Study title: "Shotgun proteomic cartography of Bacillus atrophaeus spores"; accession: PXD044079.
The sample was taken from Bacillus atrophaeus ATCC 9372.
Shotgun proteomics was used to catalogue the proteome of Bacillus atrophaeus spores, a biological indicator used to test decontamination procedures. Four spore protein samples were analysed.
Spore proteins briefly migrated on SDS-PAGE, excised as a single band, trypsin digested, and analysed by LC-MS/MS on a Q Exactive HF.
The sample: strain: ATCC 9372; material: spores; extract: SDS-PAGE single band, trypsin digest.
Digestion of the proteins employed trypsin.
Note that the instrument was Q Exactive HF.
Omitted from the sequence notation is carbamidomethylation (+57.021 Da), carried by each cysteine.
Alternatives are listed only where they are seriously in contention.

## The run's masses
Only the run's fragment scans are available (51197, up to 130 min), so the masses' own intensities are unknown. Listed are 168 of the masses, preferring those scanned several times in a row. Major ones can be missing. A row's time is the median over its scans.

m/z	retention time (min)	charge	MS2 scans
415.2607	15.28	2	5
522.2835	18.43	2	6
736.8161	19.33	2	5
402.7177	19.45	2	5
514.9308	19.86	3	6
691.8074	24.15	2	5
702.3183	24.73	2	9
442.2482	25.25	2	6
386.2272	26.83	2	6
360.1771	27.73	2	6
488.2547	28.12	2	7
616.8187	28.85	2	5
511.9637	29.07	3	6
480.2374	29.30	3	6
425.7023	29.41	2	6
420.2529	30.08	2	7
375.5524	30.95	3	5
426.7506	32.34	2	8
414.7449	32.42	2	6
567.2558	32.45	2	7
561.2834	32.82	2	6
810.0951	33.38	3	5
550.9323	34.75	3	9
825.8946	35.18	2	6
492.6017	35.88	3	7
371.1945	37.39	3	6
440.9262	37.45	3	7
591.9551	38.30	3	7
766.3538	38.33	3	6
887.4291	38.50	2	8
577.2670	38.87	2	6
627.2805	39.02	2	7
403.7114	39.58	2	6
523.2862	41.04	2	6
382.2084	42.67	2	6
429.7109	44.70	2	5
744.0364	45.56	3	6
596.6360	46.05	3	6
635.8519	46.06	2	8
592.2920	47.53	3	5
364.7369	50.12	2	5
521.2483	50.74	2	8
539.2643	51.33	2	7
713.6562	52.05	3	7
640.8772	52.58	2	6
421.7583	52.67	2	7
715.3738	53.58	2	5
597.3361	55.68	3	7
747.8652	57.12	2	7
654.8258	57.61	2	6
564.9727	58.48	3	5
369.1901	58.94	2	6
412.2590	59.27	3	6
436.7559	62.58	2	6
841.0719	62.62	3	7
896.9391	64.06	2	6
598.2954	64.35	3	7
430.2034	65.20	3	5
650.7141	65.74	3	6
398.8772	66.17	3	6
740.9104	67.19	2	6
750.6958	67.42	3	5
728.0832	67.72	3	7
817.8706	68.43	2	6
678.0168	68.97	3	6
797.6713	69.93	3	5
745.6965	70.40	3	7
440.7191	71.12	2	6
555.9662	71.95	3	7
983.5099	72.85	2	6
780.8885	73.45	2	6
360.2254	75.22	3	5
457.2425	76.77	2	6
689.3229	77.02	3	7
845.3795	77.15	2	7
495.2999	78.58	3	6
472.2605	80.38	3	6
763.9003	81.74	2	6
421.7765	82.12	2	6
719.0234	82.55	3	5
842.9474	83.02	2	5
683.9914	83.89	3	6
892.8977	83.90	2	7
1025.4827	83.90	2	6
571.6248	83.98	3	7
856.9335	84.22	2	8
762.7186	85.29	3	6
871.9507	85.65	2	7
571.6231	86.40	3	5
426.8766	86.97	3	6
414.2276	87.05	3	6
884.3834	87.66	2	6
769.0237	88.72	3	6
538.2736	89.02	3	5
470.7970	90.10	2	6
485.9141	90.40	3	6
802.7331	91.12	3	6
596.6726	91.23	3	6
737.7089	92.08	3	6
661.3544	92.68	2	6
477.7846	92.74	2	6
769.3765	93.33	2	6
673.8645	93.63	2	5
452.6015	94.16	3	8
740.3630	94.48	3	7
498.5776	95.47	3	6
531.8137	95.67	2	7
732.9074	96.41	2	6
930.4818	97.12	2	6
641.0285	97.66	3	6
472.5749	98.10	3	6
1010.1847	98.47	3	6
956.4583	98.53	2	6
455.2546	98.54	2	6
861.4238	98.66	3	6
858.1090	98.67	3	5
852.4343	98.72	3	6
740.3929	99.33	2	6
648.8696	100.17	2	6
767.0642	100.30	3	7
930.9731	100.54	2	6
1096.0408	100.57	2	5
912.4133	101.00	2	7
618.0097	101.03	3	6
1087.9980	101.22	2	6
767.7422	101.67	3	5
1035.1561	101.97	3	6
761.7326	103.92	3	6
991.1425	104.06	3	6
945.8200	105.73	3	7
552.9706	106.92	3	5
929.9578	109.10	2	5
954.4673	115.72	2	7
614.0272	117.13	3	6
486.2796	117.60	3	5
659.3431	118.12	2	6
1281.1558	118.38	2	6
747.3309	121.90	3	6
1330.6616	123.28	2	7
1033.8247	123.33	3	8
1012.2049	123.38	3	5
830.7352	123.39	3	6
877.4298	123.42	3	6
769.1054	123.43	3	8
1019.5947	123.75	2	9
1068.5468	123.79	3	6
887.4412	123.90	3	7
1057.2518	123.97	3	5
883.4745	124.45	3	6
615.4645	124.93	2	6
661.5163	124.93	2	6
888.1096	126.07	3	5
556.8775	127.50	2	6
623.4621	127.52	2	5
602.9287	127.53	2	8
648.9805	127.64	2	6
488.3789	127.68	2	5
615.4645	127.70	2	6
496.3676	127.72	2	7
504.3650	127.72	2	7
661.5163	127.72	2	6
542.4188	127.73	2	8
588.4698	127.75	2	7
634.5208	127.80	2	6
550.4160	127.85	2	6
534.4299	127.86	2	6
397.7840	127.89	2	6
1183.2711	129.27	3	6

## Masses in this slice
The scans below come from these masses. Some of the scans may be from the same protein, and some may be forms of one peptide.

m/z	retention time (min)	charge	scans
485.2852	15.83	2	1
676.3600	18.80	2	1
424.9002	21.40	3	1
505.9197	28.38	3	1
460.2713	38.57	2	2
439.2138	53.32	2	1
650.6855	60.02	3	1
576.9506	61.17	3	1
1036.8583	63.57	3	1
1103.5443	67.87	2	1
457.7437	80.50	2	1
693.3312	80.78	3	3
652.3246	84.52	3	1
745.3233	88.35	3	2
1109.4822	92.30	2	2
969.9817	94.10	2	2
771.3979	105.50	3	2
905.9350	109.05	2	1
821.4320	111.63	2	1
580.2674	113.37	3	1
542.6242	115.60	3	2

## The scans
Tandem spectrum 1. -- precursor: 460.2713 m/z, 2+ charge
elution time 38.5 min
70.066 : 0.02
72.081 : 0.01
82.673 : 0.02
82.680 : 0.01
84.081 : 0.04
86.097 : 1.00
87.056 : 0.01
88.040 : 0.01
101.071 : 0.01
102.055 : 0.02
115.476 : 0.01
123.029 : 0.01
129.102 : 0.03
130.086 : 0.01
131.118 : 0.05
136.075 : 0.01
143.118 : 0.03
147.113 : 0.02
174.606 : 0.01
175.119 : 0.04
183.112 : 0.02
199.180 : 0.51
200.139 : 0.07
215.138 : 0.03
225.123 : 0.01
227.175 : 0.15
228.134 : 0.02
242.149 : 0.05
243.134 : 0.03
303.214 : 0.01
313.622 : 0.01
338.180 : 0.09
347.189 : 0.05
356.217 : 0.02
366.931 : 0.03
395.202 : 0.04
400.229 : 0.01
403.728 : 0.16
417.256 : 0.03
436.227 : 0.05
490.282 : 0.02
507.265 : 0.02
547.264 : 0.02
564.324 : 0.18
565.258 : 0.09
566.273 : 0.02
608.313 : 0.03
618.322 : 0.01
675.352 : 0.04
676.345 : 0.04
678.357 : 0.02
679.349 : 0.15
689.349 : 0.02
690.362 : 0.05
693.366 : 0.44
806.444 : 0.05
Peaks accounted for:
ion	m/z
y1 +K	147.113
y2 +R	303.214
y3 +N	417.256
y4 +F	564.324
y5 +E	693.366
y5²⁺	347.189
y6 +L	806.444
y6²⁺	403.728
b2 +LL	227.175
b3 +E	356.217
y1-H2O	129.102
y1-NH3	130.086
y3-NH3	400.229
y5-H2O	675.352
y5-NH3	676.345
y5-H2O²⁺	338.180
a2	199.180
int. LE-CO	215.138
int. LE-H2O	225.123
int. LE	243.134
int. EFNR	547.264
imm K-NH3	84.081
imm L/I	86.097
imm N	87.056
imm E	102.055
Candidates:
1. LLEFNRK: confident, 99%
From: Oligopeptide ABC transporter ATP-binding protein (BATR1942_03370, A0ABN3Z9S8)

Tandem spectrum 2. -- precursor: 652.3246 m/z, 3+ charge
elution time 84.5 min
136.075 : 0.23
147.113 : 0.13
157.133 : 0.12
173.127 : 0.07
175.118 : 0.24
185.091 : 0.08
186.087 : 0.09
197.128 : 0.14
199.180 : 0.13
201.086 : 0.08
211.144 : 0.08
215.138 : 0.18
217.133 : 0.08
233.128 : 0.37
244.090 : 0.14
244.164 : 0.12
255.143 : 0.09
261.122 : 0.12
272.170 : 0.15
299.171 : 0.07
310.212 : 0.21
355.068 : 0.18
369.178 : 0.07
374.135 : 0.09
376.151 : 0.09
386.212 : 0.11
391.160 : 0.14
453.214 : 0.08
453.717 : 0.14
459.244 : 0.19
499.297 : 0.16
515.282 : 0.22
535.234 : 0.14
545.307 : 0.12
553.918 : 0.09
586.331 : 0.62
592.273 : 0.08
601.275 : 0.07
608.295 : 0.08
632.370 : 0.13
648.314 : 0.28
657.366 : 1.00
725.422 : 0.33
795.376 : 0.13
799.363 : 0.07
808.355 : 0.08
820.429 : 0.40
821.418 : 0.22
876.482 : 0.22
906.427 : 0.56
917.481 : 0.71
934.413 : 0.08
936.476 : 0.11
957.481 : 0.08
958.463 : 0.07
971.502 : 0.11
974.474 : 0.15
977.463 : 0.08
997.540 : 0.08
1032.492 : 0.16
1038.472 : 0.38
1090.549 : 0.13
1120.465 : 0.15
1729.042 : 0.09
Peaks accounted for:
ion	m/z
y1 +R	175.118
y2 +P	272.170
y3 +N	386.212
y4 +L	499.297
y5 +S	586.331
y6 +A	657.366
y7 +Y	820.429
y8 +P	917.481
y8²⁺	459.244
b4	535.234
b5 +I	648.314
b8 +FQD	1038.472
y2-NH3	255.143
b7-NH3²⁺	453.717
b8-CH4SO	974.474
int. PY-CO	233.128
int. QD	244.090
int. PY	261.122
int. DPY	376.151
int. FQD	391.160
imm Y	136.075
Candidates:
1. KM[Oxidation]QMIFQDPYASLNPR: possible, 50%
2. KMQM[Oxidation]IFQDPYASLNPR: possible, 50%
From: Oligopeptide ABC transporter ATP-binding protein (BATR1942_03370, A0ABN3Z9S8)

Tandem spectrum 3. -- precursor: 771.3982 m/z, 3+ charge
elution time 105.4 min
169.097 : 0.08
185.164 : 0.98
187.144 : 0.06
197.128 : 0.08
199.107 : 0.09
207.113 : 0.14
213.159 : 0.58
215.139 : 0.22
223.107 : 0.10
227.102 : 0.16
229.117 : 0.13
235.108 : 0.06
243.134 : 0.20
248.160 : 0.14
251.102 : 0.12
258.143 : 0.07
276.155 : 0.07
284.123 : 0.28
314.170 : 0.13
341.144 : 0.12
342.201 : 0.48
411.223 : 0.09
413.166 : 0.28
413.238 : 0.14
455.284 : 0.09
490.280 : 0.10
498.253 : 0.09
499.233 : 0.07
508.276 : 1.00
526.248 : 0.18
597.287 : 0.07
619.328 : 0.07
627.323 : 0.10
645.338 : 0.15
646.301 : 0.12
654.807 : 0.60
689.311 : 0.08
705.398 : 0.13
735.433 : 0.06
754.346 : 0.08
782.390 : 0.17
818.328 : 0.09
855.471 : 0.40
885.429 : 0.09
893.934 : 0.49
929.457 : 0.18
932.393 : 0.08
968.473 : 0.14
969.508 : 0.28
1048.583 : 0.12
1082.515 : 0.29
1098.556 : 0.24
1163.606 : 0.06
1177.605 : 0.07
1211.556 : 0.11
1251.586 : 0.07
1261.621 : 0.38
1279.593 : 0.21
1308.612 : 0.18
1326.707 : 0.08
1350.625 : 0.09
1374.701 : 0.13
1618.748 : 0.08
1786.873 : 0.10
Peaks accounted for:
ion	m/z
y2 +TK	248.160
y3 +Y	411.223
y4 +P	508.276
y5 +H	645.338
y7 +PL	855.471
y8 +N	969.508
y9 +E	1098.556
y10 +Y	1261.621
y11 +L	1374.701
y15	1786.873
y15²⁺	893.934
y16²⁺ +A	929.457
b2 +LV	213.159
b3 +E	342.201
b4 +L	455.284
y5-H2O	627.323
y15-NH3²⁺	885.429
a2	185.164
int. AP	169.097
int. EL-CO	215.139
int. VE	229.117
int. EL	243.134
int. PAD	284.123
int. ELA	314.170
int. ENP	341.144
int. PADE	413.166
int. VELA	413.238
int. HPYT	499.233
int. PADEL	526.248
int. PADELY	689.311
Candidates:
1. LVELAPADELYENPLHPYTK: confident, 99%
From: Oligopeptide ABC transporter ATP-binding protein (BATR1942_03370, A0ABN3Z9S8)
Apparently also in the isolation window: FSPENWYETIEK (2+), giving b2 235.108, y2 276.155, y5 619.328, y6 782.390, y7 968.473, y8 1082.515, y9 1211.556, y10 1308.612

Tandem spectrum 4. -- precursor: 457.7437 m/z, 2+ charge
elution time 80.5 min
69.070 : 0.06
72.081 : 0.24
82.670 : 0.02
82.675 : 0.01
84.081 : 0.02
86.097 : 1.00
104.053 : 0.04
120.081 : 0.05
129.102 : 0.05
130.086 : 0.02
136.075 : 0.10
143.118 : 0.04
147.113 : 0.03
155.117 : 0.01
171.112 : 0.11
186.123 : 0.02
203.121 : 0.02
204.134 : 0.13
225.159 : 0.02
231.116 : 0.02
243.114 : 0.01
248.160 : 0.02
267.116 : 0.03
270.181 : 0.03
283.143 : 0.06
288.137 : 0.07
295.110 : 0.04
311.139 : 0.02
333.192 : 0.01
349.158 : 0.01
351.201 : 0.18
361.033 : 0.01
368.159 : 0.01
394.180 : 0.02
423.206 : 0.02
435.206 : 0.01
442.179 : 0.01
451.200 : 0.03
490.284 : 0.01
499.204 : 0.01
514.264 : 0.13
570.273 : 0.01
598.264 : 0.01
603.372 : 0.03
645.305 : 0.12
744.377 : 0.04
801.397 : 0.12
Peaks accounted for:
ion	m/z
y1 +K	147.113
y2 +G	204.134
y3 +F	351.201
y4 +Y	514.264
y5 +M	645.305
y6 +V	744.377
y7 +G	801.397
b2 +IG	171.112
b3 +V	270.181
y1-H2O	129.102
y1-NH3	130.086
y2-H2O	186.123
y3-H2O	333.192
a2	143.118
int. VM-CO	203.121
int. VM	231.116
int. MY-CO	267.116
int. YF-CO	283.143
int. GVM	288.137
int. MY	295.110
int. YF	311.139
int. YFG	368.159
int. VMY	394.180
int. MYF	442.179
int. GVMY	451.200
int. MYFG	499.204
imm V	72.081
imm K-NH3	84.081
imm L/I	86.097
imm M	104.053
imm F	120.081
imm Y	136.075
Candidates:
1. IGVMYFGK: confident, 99%
From: Oligopeptide ABC transporter ATP-binding protein (BATR1942_03370, A0ABN3Z9S8)

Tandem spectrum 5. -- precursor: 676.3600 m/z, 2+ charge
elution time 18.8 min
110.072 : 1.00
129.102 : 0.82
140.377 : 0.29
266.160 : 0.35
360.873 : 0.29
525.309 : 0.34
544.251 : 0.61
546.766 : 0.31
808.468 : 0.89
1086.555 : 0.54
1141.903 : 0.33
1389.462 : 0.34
Peaks accounted for:
ion	m/z
y4	525.309
y7 +PSV	808.468
y9 +YD	1086.555
b2 +HK	266.160
b4 +YD	544.251
b9²⁺	546.766
y1-H2O	129.102
imm H	110.072
Candidates:
1. HKYDPSVHQLK: probable, 90%
From: Oligopeptide ABC transporter ATP-binding protein (BATR1942_03370, A0ABN3Z9S8)

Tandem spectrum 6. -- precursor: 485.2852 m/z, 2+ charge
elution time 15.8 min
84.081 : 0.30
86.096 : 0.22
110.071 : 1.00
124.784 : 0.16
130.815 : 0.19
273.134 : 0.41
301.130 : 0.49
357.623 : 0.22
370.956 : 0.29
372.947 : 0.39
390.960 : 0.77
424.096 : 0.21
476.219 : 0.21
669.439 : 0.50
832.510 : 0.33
Peaks accounted for:
ion	m/z
y6	669.439
y7 +Y	832.510
b2 +HY	301.130
a2	273.134
imm K-NH3	84.081
imm L/I	86.096
imm H	110.071
Candidates:
1. HYIGVRPK: probable, 90%
From: YxeI (BATR1942_17775, A0ABM5M2Y2)

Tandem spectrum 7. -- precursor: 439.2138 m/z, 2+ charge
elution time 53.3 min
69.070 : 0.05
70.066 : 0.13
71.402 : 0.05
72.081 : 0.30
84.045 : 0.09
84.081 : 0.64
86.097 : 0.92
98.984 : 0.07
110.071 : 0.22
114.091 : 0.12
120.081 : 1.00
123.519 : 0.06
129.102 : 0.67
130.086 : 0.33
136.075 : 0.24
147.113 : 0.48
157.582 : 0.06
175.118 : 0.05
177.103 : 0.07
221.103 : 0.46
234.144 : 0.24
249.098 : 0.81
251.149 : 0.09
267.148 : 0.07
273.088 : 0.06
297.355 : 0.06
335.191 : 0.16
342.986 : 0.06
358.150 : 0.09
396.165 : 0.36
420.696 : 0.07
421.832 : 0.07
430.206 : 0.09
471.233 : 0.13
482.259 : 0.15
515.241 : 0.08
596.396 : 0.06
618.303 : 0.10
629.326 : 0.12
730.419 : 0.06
Peaks accounted for:
ion	m/z
y1 +K	147.113
y2 +S	234.144
y3 +T	335.191
y4 +F	482.259
y5 +F	629.326
b2 +[Gln->pyro-Glu]-QH	249.098
b3 +F	396.165
y1-H2O	129.102
y1-NH3	130.086
a1	84.045
a2	221.103
precursor-H2O²⁺	430.206
imm K-NH3	84.081
imm H	110.071
imm F	120.081
Candidates:
1. [Gln->pyro-Glu]-QHFFTSK: confident, 99%
From: Oligopeptide ABC transporter ATP-binding protein (BATR1942_03370, A0ABN3Z9S8)

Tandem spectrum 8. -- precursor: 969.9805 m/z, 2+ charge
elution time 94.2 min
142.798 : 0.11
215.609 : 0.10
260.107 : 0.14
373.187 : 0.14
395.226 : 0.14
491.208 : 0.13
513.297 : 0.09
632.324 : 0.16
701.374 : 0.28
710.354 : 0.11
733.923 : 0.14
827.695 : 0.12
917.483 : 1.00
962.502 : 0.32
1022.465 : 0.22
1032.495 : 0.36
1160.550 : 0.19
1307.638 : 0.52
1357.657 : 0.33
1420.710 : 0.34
Peaks accounted for:
ion	m/z
y8	917.483
y9 +D	1032.495
y10 +Q	1160.550
y11 +F	1307.638
y12 +I	1420.710
b5	632.324
b8 +FQD	1022.465
int. QMI	373.187
Candidates:
1. KMQMIFQDPYASLNPR: probable, 90%
From: Oligopeptide ABC transporter ATP-binding protein (BATR1942_03370, A0ABN3Z9S8)

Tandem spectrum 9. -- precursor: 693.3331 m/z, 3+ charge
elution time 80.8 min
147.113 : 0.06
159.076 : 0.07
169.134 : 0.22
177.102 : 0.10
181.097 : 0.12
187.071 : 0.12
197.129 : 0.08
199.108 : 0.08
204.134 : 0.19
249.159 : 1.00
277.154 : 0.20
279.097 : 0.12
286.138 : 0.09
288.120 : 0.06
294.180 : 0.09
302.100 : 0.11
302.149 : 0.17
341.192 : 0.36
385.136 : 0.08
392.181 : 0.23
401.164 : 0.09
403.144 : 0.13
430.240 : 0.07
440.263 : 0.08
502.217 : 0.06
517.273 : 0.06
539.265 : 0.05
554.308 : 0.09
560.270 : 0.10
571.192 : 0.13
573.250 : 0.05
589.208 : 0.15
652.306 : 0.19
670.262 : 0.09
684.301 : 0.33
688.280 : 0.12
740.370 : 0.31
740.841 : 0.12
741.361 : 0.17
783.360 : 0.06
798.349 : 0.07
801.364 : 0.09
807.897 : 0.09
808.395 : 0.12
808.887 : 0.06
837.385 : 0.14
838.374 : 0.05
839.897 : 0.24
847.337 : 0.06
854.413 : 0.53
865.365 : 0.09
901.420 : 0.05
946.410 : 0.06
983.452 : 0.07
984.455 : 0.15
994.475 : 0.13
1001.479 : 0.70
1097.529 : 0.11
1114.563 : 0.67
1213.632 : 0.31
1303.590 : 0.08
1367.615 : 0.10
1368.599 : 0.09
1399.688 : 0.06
Peaks accounted for:
ion	m/z
y1 +K	147.113
y2 +G	204.134
y3 +H	341.192
y4 +V	440.263
y5 +N	554.308
y7 +GE	740.370
y8 +N	854.413
y9 +F	1001.479
y10 +L	1114.563
y11 +V	1213.632
y13 +GE	1399.688
y15²⁺ +TD	808.395
y17²⁺ +DA	901.420
b2 +LY	277.154
b3 +D	392.181
b8	865.365
y8-NH3	837.385
y9-NH3	984.455
y10-NH3	1097.529
b9-H2O	946.410
a2	249.159
int. DA-CO	159.076
int. DA	187.071
int. YD	279.097
int. GEV	286.138
int. DAT	288.120
int. DGE	302.100
int. DGEV	401.164
int. DATD	403.144
Candidates:
1. LYDATDGEVLFNGENVHGK: confident, 99%
From: Oligopeptide ABC transporter ATP-binding protein (BATR1942_03370, A0ABN3Z9S8)

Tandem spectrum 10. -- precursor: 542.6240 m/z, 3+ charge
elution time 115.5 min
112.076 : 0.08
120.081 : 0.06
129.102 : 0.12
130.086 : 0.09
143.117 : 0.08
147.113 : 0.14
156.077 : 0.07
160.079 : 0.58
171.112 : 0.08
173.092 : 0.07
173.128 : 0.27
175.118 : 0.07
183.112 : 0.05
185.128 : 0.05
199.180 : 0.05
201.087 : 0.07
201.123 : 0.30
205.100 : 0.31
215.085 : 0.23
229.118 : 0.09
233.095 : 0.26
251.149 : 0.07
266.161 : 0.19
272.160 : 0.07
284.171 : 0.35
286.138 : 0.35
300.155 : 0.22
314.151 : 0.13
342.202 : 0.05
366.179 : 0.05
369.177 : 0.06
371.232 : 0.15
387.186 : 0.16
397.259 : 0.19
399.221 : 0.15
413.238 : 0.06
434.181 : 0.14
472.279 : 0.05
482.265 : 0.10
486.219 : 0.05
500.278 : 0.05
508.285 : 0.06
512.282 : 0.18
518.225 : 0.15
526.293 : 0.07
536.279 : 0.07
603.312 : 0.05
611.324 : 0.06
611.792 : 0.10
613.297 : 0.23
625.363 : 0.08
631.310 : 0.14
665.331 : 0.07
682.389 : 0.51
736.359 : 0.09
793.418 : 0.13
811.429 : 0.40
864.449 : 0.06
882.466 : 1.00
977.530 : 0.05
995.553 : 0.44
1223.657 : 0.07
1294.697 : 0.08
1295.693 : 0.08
Peaks accounted for:
ion	m/z
y1 +K	147.113
y2 +H	284.171
y3 +I	397.259
y4 +D	512.282
y5 +L	625.363
y6 +G	682.389
y7 +E	811.429
y8 +A	882.466
y9 +I	995.553
y11 +DI	1223.657
y12 +A	1294.697
b2 +MT	233.095
b5 +VAD	518.225
b6 +I	631.310
y1-H2O	129.102
y1-NH3	130.086
y2-H2O	266.161
y7-H2O	793.418
y8-H2O	864.449
y9-H2O	977.530
b2-H2O	215.085
b3-H2O	314.151
b6-H2O	613.297
a2	205.100
a6	603.312
int. VA-CO	143.117
int. VA	171.112
int. AE-CO	173.092
int. TV-CO	173.128
int. TV-H2O	183.112
int. IA	185.128
int. AE	201.087
int. TV	201.123
int. DI	229.118
int. IH	251.149
int. TVA	272.160
int. VAD	286.138
int. ADI	300.155
int. DII	342.202
int. DIH	366.179
int. TVAD	387.186
int. VADI	399.221
int. ADII	413.238
y12 13C	1295.693
Candidates:
1. MTVADIIAEGLDIHK: confident, 99%
From: Oligopeptide ABC transporter ATP-binding protein (BATR1942_03370, A0ABN3Z9S8)

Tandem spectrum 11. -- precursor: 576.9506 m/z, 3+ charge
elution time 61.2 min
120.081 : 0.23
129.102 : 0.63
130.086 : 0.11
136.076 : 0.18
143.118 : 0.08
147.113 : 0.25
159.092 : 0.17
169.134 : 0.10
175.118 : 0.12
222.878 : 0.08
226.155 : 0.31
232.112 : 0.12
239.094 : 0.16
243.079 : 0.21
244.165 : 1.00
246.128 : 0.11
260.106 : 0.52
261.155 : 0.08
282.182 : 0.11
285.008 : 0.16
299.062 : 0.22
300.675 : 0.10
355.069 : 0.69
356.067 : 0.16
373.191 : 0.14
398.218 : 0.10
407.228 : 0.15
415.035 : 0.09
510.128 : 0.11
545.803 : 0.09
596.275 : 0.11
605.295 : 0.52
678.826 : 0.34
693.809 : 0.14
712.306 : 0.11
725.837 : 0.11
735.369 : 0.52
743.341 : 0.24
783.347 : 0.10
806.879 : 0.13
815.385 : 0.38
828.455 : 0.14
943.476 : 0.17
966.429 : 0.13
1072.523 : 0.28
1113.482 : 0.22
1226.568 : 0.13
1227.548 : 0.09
Peaks accounted for:
ion	m/z
y1 +K	147.113
y2 +P	244.165
y5²⁺ +RAE	300.675
y7 +LD	828.455
y8 +D	943.476
y9 +E	1072.523
y10²⁺ +H	605.295
y12²⁺ +LF	735.369
y13²⁺ +C	815.385
b2 +VC	260.106
b3 +L	373.191
b11²⁺	678.826
b12²⁺ +E	743.341
y1-H2O	129.102
y1-NH3	130.086
y2-H2O	226.155
y13-NH3²⁺	806.879
b13-NH3²⁺	783.347
a2	232.112
int. LFH	398.218
imm F	120.081
Candidates:
1. VCLFHEDLDRAEPK: confident, 99%
From: YxeI (BATR1942_17775, A0ABM5M2Y2)

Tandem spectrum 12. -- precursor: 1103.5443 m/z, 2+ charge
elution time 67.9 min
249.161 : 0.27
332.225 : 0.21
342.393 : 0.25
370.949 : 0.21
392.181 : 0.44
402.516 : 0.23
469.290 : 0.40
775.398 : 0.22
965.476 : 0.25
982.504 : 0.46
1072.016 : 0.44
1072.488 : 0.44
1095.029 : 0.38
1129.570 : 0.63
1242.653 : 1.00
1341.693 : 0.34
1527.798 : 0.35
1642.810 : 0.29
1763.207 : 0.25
Against scan 9, this peptide measures about 128.10 Da heavier. Shared peaks include scan 9's b3. Moved by the same mass: scan 9's y2 to 332.225 (y3 here), y3 to 469.290 (y4 here), y8 to 982.504 (y9 here), y9 to 1129.570 (y10 here), y10 to 1242.653 (y11 here).
Peaks accounted for:
ion	m/z
y3 +GKK	332.225
y4 +H	469.290
y9	982.504
y10 +F	1129.570
y11 +L	1242.653
y14 +GEV	1527.798
y15 +D	1642.810
y18²⁺ +DAT	965.476
b3 +LYD	392.181
a2	249.161
precursor-NH3²⁺	1095.029
Candidates:
1. LYDATDGEVLFNGENVHGKK: probable, 90%
From: Oligopeptide ABC transporter ATP-binding protein (BATR1942_03370, A0ABN3Z9S8)

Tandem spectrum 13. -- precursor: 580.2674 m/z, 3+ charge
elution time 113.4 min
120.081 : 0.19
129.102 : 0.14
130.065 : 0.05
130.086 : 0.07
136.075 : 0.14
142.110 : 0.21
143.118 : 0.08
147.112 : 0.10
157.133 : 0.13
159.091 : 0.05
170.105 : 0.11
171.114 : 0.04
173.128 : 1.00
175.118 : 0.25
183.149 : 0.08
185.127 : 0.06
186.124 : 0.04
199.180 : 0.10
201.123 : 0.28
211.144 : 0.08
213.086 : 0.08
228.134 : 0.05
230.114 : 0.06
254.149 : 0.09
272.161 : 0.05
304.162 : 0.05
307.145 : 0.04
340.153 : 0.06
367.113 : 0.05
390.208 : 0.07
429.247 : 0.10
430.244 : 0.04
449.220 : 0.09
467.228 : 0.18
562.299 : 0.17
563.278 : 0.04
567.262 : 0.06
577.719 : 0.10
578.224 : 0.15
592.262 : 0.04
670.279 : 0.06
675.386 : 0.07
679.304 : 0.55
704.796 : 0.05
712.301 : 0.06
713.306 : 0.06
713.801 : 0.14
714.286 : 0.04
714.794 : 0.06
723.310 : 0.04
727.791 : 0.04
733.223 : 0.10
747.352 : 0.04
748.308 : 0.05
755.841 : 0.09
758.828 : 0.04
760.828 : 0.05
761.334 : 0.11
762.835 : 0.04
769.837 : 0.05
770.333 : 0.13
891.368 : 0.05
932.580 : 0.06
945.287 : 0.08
Peaks accounted for:
ion	m/z
y1 +R	175.118
y2 +E	304.162
y3 +Y	467.228
y5 +PD	679.304
y5²⁺	340.153
y9²⁺	577.719
y13²⁺	769.837
b2 +SL	201.123
y13-H2O²⁺	760.828
a2	173.128
int. AI-CO	157.133
int. IP-CO	183.149
int. AI	185.127
int. IP	211.144
int. PD	213.086
int. LSA-H2O	254.149
int. LSA	272.161
imm Y	136.075
Candidates:
1. SLLSAIPLPDPDYER plus an iron(III) ion in place of three protons (+52.911 Da), site not determined: probable, 90%
From: Oligopeptide ABC transporter ATP-binding protein (BATR1942_03370, A0ABN3Z9S8)

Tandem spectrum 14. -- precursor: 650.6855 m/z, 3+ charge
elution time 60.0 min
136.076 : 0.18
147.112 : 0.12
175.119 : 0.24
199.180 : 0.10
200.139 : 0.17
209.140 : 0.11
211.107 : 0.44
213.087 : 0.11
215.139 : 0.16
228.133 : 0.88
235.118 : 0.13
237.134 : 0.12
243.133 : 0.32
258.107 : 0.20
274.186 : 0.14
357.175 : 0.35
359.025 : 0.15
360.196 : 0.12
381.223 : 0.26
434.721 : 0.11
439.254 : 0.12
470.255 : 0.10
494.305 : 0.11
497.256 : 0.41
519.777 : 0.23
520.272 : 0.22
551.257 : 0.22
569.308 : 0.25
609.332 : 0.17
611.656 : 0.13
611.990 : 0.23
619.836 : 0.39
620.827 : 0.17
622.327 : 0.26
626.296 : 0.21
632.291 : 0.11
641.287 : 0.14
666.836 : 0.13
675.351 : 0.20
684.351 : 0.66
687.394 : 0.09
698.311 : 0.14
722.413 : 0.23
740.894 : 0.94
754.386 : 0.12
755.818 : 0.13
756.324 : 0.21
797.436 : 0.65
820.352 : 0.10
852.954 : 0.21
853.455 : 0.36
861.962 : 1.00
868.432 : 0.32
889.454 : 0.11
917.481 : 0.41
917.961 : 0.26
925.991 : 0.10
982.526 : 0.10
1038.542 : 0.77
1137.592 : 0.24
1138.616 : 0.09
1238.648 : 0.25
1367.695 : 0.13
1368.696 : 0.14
Peaks accounted for:
ion	m/z
y1 +R	175.119
y3 +AN	360.196
y4 +H	497.256
y5 +E	626.296
y6 +K	754.386
y7 +N	868.432
y7²⁺	434.721
y9 +GL	1038.542
y9²⁺	519.777
y10 +V	1137.592
y10²⁺	569.308
y11 +T	1238.648
y11²⁺	619.836
y12 +E	1367.695
y12²⁺	684.351
y13²⁺ +L	740.894
y14²⁺ +L	797.436
y15²⁺ +E	861.962
y16²⁺ +Q	925.991
b2 +VQ	228.133
b3 +E	357.175
b4 +L	470.255
y12-H2O²⁺	675.351
y15-H2O²⁺	852.954
y15-NH3²⁺	853.455
y16-NH3²⁺	917.481
b2-NH3	211.107
a2	200.139
int. EL-CO	215.139
int. EL	243.133
int. QE	258.107
y12 13C	1368.696
Candidates:
1. VQELLETVGLNKEHANR: confident, 99%
From: Oligopeptide ABC transporter ATP-binding protein (BATR1942_03370, A0ABN3Z9S8)

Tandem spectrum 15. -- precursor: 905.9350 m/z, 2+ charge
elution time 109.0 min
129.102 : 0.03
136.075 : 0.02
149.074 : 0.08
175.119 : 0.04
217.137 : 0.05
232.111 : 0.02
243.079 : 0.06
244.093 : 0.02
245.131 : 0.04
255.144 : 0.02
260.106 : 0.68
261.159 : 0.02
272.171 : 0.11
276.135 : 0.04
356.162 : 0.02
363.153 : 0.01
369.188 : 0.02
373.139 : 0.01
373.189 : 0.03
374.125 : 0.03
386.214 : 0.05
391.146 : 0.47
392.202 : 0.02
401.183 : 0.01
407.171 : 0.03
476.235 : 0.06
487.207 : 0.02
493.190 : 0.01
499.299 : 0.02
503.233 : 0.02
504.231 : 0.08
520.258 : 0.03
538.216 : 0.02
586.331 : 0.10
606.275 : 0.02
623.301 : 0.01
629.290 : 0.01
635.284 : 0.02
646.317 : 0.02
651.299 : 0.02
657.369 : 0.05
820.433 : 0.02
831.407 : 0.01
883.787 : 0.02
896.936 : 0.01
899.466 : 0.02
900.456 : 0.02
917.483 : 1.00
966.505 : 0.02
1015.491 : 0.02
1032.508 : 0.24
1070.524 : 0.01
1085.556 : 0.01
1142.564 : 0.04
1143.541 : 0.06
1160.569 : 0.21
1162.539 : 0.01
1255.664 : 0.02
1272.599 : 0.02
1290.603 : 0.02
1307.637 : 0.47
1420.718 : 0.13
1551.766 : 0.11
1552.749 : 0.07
Compared with scan 8, the neutral mass is about 128.09 Da lighter. Shared peaks include scan 8's y8, y9, y10, y11 and y12. Moved by the same mass: that scan's b5 to 504.231 (b4 here).
Peaks accounted for:
ion	m/z
y1 +R	175.119
y2 +P	272.171
y3 +N	386.214
y4 +L	499.299
y5 +S	586.331
y6 +A	657.369
y7 +Y	820.433
y8 +P	917.483
y9 +D	1032.508
y10 +Q	1160.569
y11 +F	1307.637
y12 +I	1420.718
y13 +M	1551.766
b2 +MQ	260.106
b3 +M	391.146
b4 +I	504.231
b5 +F	651.299
y2-NH3	255.144
y3-NH3	369.188
y8-H2O	899.466
y8-NH3	900.456
y9-NH3	1015.491
y10-H2O	1142.564
y10-NH3	1143.541
y11-NH3	1290.603
y14-H2O²⁺	831.407
b2-NH3	243.079
b3-H2O	373.139
b4-NH3	487.207
a2	232.111
a3	363.153
a4	476.235
a5	623.301
precursor-H2O²⁺	896.936
int. MI-CO	217.137
int. QD	244.093
int. MI	245.131
int. IF	261.159
int. FQ	276.135
int. QMI	373.189
int. MIF	392.202
int. QMIF	520.258
int. PYASLN	646.317
imm Y	136.075
Candidates:
1. MQMIFQDPYASLNPR: confident, 99%
From: Oligopeptide ABC transporter ATP-binding protein (BATR1942_03370, A0ABN3Z9S8)

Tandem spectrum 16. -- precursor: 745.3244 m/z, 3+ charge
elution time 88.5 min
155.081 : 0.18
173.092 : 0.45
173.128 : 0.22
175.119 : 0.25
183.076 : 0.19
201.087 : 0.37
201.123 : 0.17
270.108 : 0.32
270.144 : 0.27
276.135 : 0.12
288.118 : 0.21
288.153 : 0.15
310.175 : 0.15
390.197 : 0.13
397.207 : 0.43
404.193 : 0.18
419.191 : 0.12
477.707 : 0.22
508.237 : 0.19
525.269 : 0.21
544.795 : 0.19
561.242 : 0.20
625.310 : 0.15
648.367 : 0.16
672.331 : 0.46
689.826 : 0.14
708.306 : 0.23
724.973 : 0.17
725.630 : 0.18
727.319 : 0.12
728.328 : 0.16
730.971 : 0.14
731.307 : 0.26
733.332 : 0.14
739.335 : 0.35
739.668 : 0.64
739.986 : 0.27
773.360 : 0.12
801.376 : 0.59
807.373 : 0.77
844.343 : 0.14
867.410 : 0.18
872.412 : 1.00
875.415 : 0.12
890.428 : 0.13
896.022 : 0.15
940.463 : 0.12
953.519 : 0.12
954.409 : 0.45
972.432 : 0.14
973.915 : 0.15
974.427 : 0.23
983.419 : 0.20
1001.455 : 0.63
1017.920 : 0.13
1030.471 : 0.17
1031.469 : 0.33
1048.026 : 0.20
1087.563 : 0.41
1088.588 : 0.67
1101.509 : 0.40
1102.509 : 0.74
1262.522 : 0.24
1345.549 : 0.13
Peaks accounted for:
ion	m/z
y2 +YK	310.175
y3 +S	397.207
y4 +Q	525.269
y5 +F	672.331
y6 +E	801.376
y7 +A	872.412
y8 +E	1001.455
y9 +T	1102.509
y10 +C	1262.522
y16²⁺	973.915
b2 +EA	201.087
b3 +S	288.118
b9	972.432
y4-NH3	508.237
b2-H2O	183.076
b3-H2O	270.108
b6-H2O	561.242
b7-H2O	708.306
b8-H2O	807.373
b8-H2O²⁺	404.193
b9-H2O	954.409
b9-H2O²⁺	477.707
a2	173.092
int. PG	155.081
int. FQ	276.135
Candidates:
1. EASPGHFVM[Oxidation]CTEAEFQSYK: confident, 99%
From: Oligopeptide ABC transporter ATP-binding protein (BATR1942_03370, A0ABN3Z9S8)

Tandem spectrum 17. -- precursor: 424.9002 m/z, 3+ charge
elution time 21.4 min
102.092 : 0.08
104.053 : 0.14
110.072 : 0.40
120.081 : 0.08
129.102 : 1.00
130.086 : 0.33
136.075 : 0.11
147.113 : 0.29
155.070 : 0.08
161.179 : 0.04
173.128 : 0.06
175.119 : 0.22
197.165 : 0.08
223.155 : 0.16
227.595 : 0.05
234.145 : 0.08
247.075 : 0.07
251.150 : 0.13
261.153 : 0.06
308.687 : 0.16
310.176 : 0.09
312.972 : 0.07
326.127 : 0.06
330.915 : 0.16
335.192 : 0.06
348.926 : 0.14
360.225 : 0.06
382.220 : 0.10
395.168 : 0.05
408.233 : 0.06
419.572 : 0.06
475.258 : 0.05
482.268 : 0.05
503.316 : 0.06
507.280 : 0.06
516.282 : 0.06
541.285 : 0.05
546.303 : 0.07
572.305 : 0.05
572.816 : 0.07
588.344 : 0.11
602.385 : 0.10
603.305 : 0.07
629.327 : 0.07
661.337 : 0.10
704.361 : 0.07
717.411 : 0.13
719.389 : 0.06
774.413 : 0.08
Relative to scan 7, this peptide measures about 395.27 Da heavier. Recurring here: scan 7's y1, y2, y3 and y5.
Peaks accounted for:
ion	m/z
y1 +K	147.113
y2 +S	234.145
y3 +T	335.192
y5 +FF	629.327
b2 +HL	251.150
y1-H2O	129.102
y1-NH3	130.086
a2	223.155
int. KQHF	541.285
imm H	110.072
imm F	120.081
Candidates:
1. HLKQHFFTSK: confident, 99%
From: Oligopeptide ABC transporter ATP-binding protein (BATR1942_03370, A0ABN3Z9S8)
Apparently also in the isolation window: KGSGELTDQVNK (3+), giving y2 261.153, y3 360.225, b6 572.305, y5 603.305, y6 704.361

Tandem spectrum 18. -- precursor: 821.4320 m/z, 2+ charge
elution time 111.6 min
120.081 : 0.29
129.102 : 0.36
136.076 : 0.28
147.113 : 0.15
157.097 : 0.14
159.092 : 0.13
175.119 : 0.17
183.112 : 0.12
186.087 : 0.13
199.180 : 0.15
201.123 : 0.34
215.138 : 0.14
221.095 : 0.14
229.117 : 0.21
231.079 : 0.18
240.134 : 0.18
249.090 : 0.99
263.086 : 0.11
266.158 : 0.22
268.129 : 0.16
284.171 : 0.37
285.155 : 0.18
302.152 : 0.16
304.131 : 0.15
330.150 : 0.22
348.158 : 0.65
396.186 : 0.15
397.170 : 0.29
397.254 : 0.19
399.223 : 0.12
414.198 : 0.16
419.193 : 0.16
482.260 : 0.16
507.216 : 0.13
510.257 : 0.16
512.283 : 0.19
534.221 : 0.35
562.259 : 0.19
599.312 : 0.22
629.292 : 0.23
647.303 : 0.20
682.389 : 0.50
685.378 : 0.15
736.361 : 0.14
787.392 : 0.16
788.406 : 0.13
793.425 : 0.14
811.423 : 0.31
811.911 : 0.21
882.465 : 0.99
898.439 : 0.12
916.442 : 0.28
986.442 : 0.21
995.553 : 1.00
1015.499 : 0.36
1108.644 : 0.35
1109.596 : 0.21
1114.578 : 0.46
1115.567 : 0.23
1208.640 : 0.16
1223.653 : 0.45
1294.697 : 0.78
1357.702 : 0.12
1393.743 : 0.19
Against scan 10, the neutral mass is about 16.00 Da heavier. Shared peaks include scan 10's y3, y4, y6, y7, y8, y9, y11 and y12. Moved by the same mass: scan 10's b2 to 249.090, b5 to 534.221, b6 to 647.303.
Peaks accounted for:
ion	m/z
y1 +K	147.113
y2 +H	284.171
y3 +I	397.254
y4 +D	512.283
y6 +GL	682.389
y7 +E	811.423
y8 +A	882.465
y9 +I	995.553
y10 +I	1108.644
y11 +D	1223.653
y12 +A	1294.697
y13 +V	1393.743
b2 +M[Oxidation]T	249.090
b3 +V	348.158
b4 +A	419.193
b5 +D	534.221
b6 +I	647.303
y1-H2O	129.102
y2-H2O	266.158
y7-H2O	793.425
b2-H2O	231.079
b3-H2O	330.150
b6-H2O	629.292
a2	221.095
int. TV-H2O	183.112
int. TV	201.123
int. DI	229.117
int. VADI	399.223
Candidates:
1. M[Oxidation]TVADIIAEGLDIHK: confident, 99%
From: Oligopeptide ABC transporter ATP-binding protein (BATR1942_03370, A0ABN3Z9S8)

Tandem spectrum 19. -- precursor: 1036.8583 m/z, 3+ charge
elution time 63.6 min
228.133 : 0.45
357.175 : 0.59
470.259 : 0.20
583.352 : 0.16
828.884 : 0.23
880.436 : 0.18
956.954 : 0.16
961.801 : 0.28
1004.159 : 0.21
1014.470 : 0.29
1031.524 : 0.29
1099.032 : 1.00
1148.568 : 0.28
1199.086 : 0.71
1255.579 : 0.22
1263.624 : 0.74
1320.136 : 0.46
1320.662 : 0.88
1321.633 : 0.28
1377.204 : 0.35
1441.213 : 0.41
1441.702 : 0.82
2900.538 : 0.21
Compared with scan 14, this peptide measures about 1158.52 Da heavier. Shared peaks include scan 14's b2, b3 and b4. Moved by the same mass, divided by the ion's charge: scan 14's y9²⁺ to 1099.032 (y19²⁺ here), y10²⁺ to 1148.568 (y20²⁺ here), y11²⁺ to 1199.086 (y21²⁺ here), y12²⁺ to 1263.624 (y22²⁺ here), y13²⁺ to 1320.136 (y23²⁺ here).
Peaks accounted for:
ion	m/z
y9	1014.470
y16²⁺	956.954
y19²⁺ +GLN	1099.032
y20²⁺ +V	1148.568
y21²⁺ +T	1199.086
y22²⁺ +E	1263.624
y23²⁺ +L	1320.136
y25²⁺ +EL	1441.213
b2 +VQ	228.133
b3 +E	357.175
b4 +L	470.259
y25²⁺ 13C	1441.702
Candidates:
1. VQELLETVGLNKEHANRYPHEFSGGQR: probable, 90%
From: Oligopeptide ABC transporter ATP-binding protein (BATR1942_03370, A0ABN3Z9S8)

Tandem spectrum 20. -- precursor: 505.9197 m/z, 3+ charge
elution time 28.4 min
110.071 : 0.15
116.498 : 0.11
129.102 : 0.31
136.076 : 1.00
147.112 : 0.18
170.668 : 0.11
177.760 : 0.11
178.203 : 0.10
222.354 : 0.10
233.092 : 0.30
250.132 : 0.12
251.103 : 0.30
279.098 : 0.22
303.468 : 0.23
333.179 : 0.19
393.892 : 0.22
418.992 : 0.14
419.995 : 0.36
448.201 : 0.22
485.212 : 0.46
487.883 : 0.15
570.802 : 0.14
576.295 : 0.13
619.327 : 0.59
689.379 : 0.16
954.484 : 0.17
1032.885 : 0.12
Peaks accounted for:
ion	m/z
y1 +K	147.112
y3 +GE	333.179
y4 +D	448.201
y5 +K	576.295
y6 +L	689.379
y10²⁺	570.802
y11²⁺ +P	619.327
b2 +YD	279.098
y1-H2O	129.102
a2	251.103
imm H	110.071
imm Y	136.076
Candidates:
1. YDPSVHQLKDGEK: confident, 99%
From: Oligopeptide ABC transporter ATP-binding protein (BATR1942_03370, A0ABN3Z9S8)

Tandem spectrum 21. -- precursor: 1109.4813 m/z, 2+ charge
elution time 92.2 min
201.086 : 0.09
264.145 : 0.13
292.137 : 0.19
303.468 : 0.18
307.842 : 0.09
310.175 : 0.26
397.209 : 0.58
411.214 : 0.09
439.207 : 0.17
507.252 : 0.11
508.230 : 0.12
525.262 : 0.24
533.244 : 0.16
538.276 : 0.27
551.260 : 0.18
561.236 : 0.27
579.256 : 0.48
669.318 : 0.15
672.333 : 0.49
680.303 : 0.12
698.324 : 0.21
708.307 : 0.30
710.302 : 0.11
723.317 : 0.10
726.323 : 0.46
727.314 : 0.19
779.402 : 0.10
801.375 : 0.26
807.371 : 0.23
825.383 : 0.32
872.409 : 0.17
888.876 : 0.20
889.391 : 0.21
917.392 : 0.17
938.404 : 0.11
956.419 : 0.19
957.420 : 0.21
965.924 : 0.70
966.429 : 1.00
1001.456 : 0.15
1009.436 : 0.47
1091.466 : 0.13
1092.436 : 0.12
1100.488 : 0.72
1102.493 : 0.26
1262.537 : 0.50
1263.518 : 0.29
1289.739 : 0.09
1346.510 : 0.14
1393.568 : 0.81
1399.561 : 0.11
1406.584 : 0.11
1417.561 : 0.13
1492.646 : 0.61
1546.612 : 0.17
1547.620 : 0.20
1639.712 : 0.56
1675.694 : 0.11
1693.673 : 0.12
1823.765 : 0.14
Relative to scan 16, the neutral mass is about 16.00 Da lighter. The peaks in common include scan 16's y3, y4, y5, y6, y7, y8, y9 and y10. Moved by the same mass, divided by the ion's charge: that scan's b9 to 956.419, y16²⁺ to 965.924.
Peaks accounted for:
ion	m/z
y2 +YK	310.175
y3 +S	397.209
y4 +Q	525.262
y5 +F	672.333
y6 +E	801.375
y7 +A	872.409
y8 +E	1001.456
y9 +T	1102.493
y10 +C	1262.537
y11 +M	1393.568
y12 +V	1492.646
y13 +F	1639.712
y14²⁺ +H	888.876
y15²⁺ +G	917.392
y16²⁺ +P	965.924
y17²⁺ +S	1009.436
b2 +EA	201.086
b6	579.256
b7 +F	726.323
b8 +V	825.383
b9 +M	956.419
b13	1417.561
b14 +E	1546.612
b15 +F	1693.673
y4-H2O	507.252
y4-NH3	508.230
y16-NH3²⁺	957.420
b6-H2O	561.236
b7-H2O	708.307
b8-H2O	807.371
b9-H2O	938.404
b13-H2O	1399.561
b15-H2O	1675.694
a7	698.324
precursor-H2O²⁺	1100.488
int. PGH	292.137
int. PGHF	439.207
int. PGHFV	538.276
int. PGHFVM	669.318
y16²⁺ 13C	966.429
b14 13C	1547.620
Candidates:
1. EASPGHFVMCTEAEFQSYK: confident, 99%
From: Oligopeptide ABC transporter ATP-binding protein (BATR1942_03370, A0ABN3Z9S8)

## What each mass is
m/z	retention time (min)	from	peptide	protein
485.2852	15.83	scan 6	HYIGVRPK	YxeI (A0ABM5M2Y2)
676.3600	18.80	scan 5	HKYDPSVHQLK	Oligopeptide ABC transporter ATP-binding protein (A0ABN3Z9S8)
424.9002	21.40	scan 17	HLKQHFFTSK	Oligopeptide ABC transporter ATP-binding protein (A0ABN3Z9S8)
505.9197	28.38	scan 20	YDPSVHQLKDGEK	Oligopeptide ABC transporter ATP-binding protein (A0ABN3Z9S8)
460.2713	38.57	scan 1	LLEFNRK	Oligopeptide ABC transporter ATP-binding protein (A0ABN3Z9S8)
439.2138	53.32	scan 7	[Gln->pyro-Glu]-QHFFTSK	Oligopeptide ABC transporter ATP-binding protein (A0ABN3Z9S8)
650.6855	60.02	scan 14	VQELLETVGLNKEHANR	Oligopeptide ABC transporter ATP-binding protein (A0ABN3Z9S8)
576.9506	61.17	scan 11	VCLFHEDLDRAEPK	YxeI (A0ABM5M2Y2)
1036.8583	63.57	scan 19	VQELLETVGLNKEHANRYPHEFSGGQR	Oligopeptide ABC transporter ATP-binding protein (A0ABN3Z9S8)
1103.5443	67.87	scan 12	LYDATDGEVLFNGENVHGKK	Oligopeptide ABC transporter ATP-binding protein (A0ABN3Z9S8)
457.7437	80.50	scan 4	IGVMYFGK	Oligopeptide ABC transporter ATP-binding protein (A0ABN3Z9S8)
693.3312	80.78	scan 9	LYDATDGEVLFNGENVHGK	Oligopeptide ABC transporter ATP-binding protein (A0ABN3Z9S8)
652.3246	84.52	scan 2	KM[Oxidation]QMIFQDPYASLNPR (site uncertain)	Oligopeptide ABC transporter ATP-binding protein (A0ABN3Z9S8)
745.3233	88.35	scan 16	EASPGHFVM[Oxidation]CTEAEFQSYK	Oligopeptide ABC transporter ATP-binding protein (A0ABN3Z9S8)
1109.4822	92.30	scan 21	EASPGHFVMCTEAEFQSYK	Oligopeptide ABC transporter ATP-binding protein (A0ABN3Z9S8)
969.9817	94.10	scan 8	KMQMIFQDPYASLNPR	Oligopeptide ABC transporter ATP-binding protein (A0ABN3Z9S8)
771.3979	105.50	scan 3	LVELAPADELYENPLHPYTK	Oligopeptide ABC transporter ATP-binding protein (A0ABN3Z9S8)
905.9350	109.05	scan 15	MQMIFQDPYASLNPR	Oligopeptide ABC transporter ATP-binding protein (A0ABN3Z9S8)
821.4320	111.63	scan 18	M[Oxidation]TVADIIAEGLDIHK	Oligopeptide ABC transporter ATP-binding protein (A0ABN3Z9S8)
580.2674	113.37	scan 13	SLLSAIPLPDPDYER and an iron(III) ion in place of three protons (+52.911 Da), position not fixed by the fragments	Oligopeptide ABC transporter ATP-binding protein (A0ABN3Z9S8)
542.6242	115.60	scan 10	MTVADIIAEGLDIHK	Oligopeptide ABC transporter ATP-binding protein (A0ABN3Z9S8)

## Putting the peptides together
- Scans 1, 2, 3, 4, 5, 7, 8, 9, 10, 12, 13, 14, 15, 16, 17, 18, 19, 20 and 21: 16 peptides of Oligopeptide ABC transporter ATP-binding protein (BATR1942_03370, A0ABN3Z9S8). These scans cover residues 10-19, 58-77, 82-118, 130-156, 221-263, 268-282 and 287-305 of its 305 residues.
- Scans 6 and 11: 2 peptides of YxeI (BATR1942_17775, A0ABM5M2Y2). These scans cover residues 187-194 and 301-314 of its 328 residues.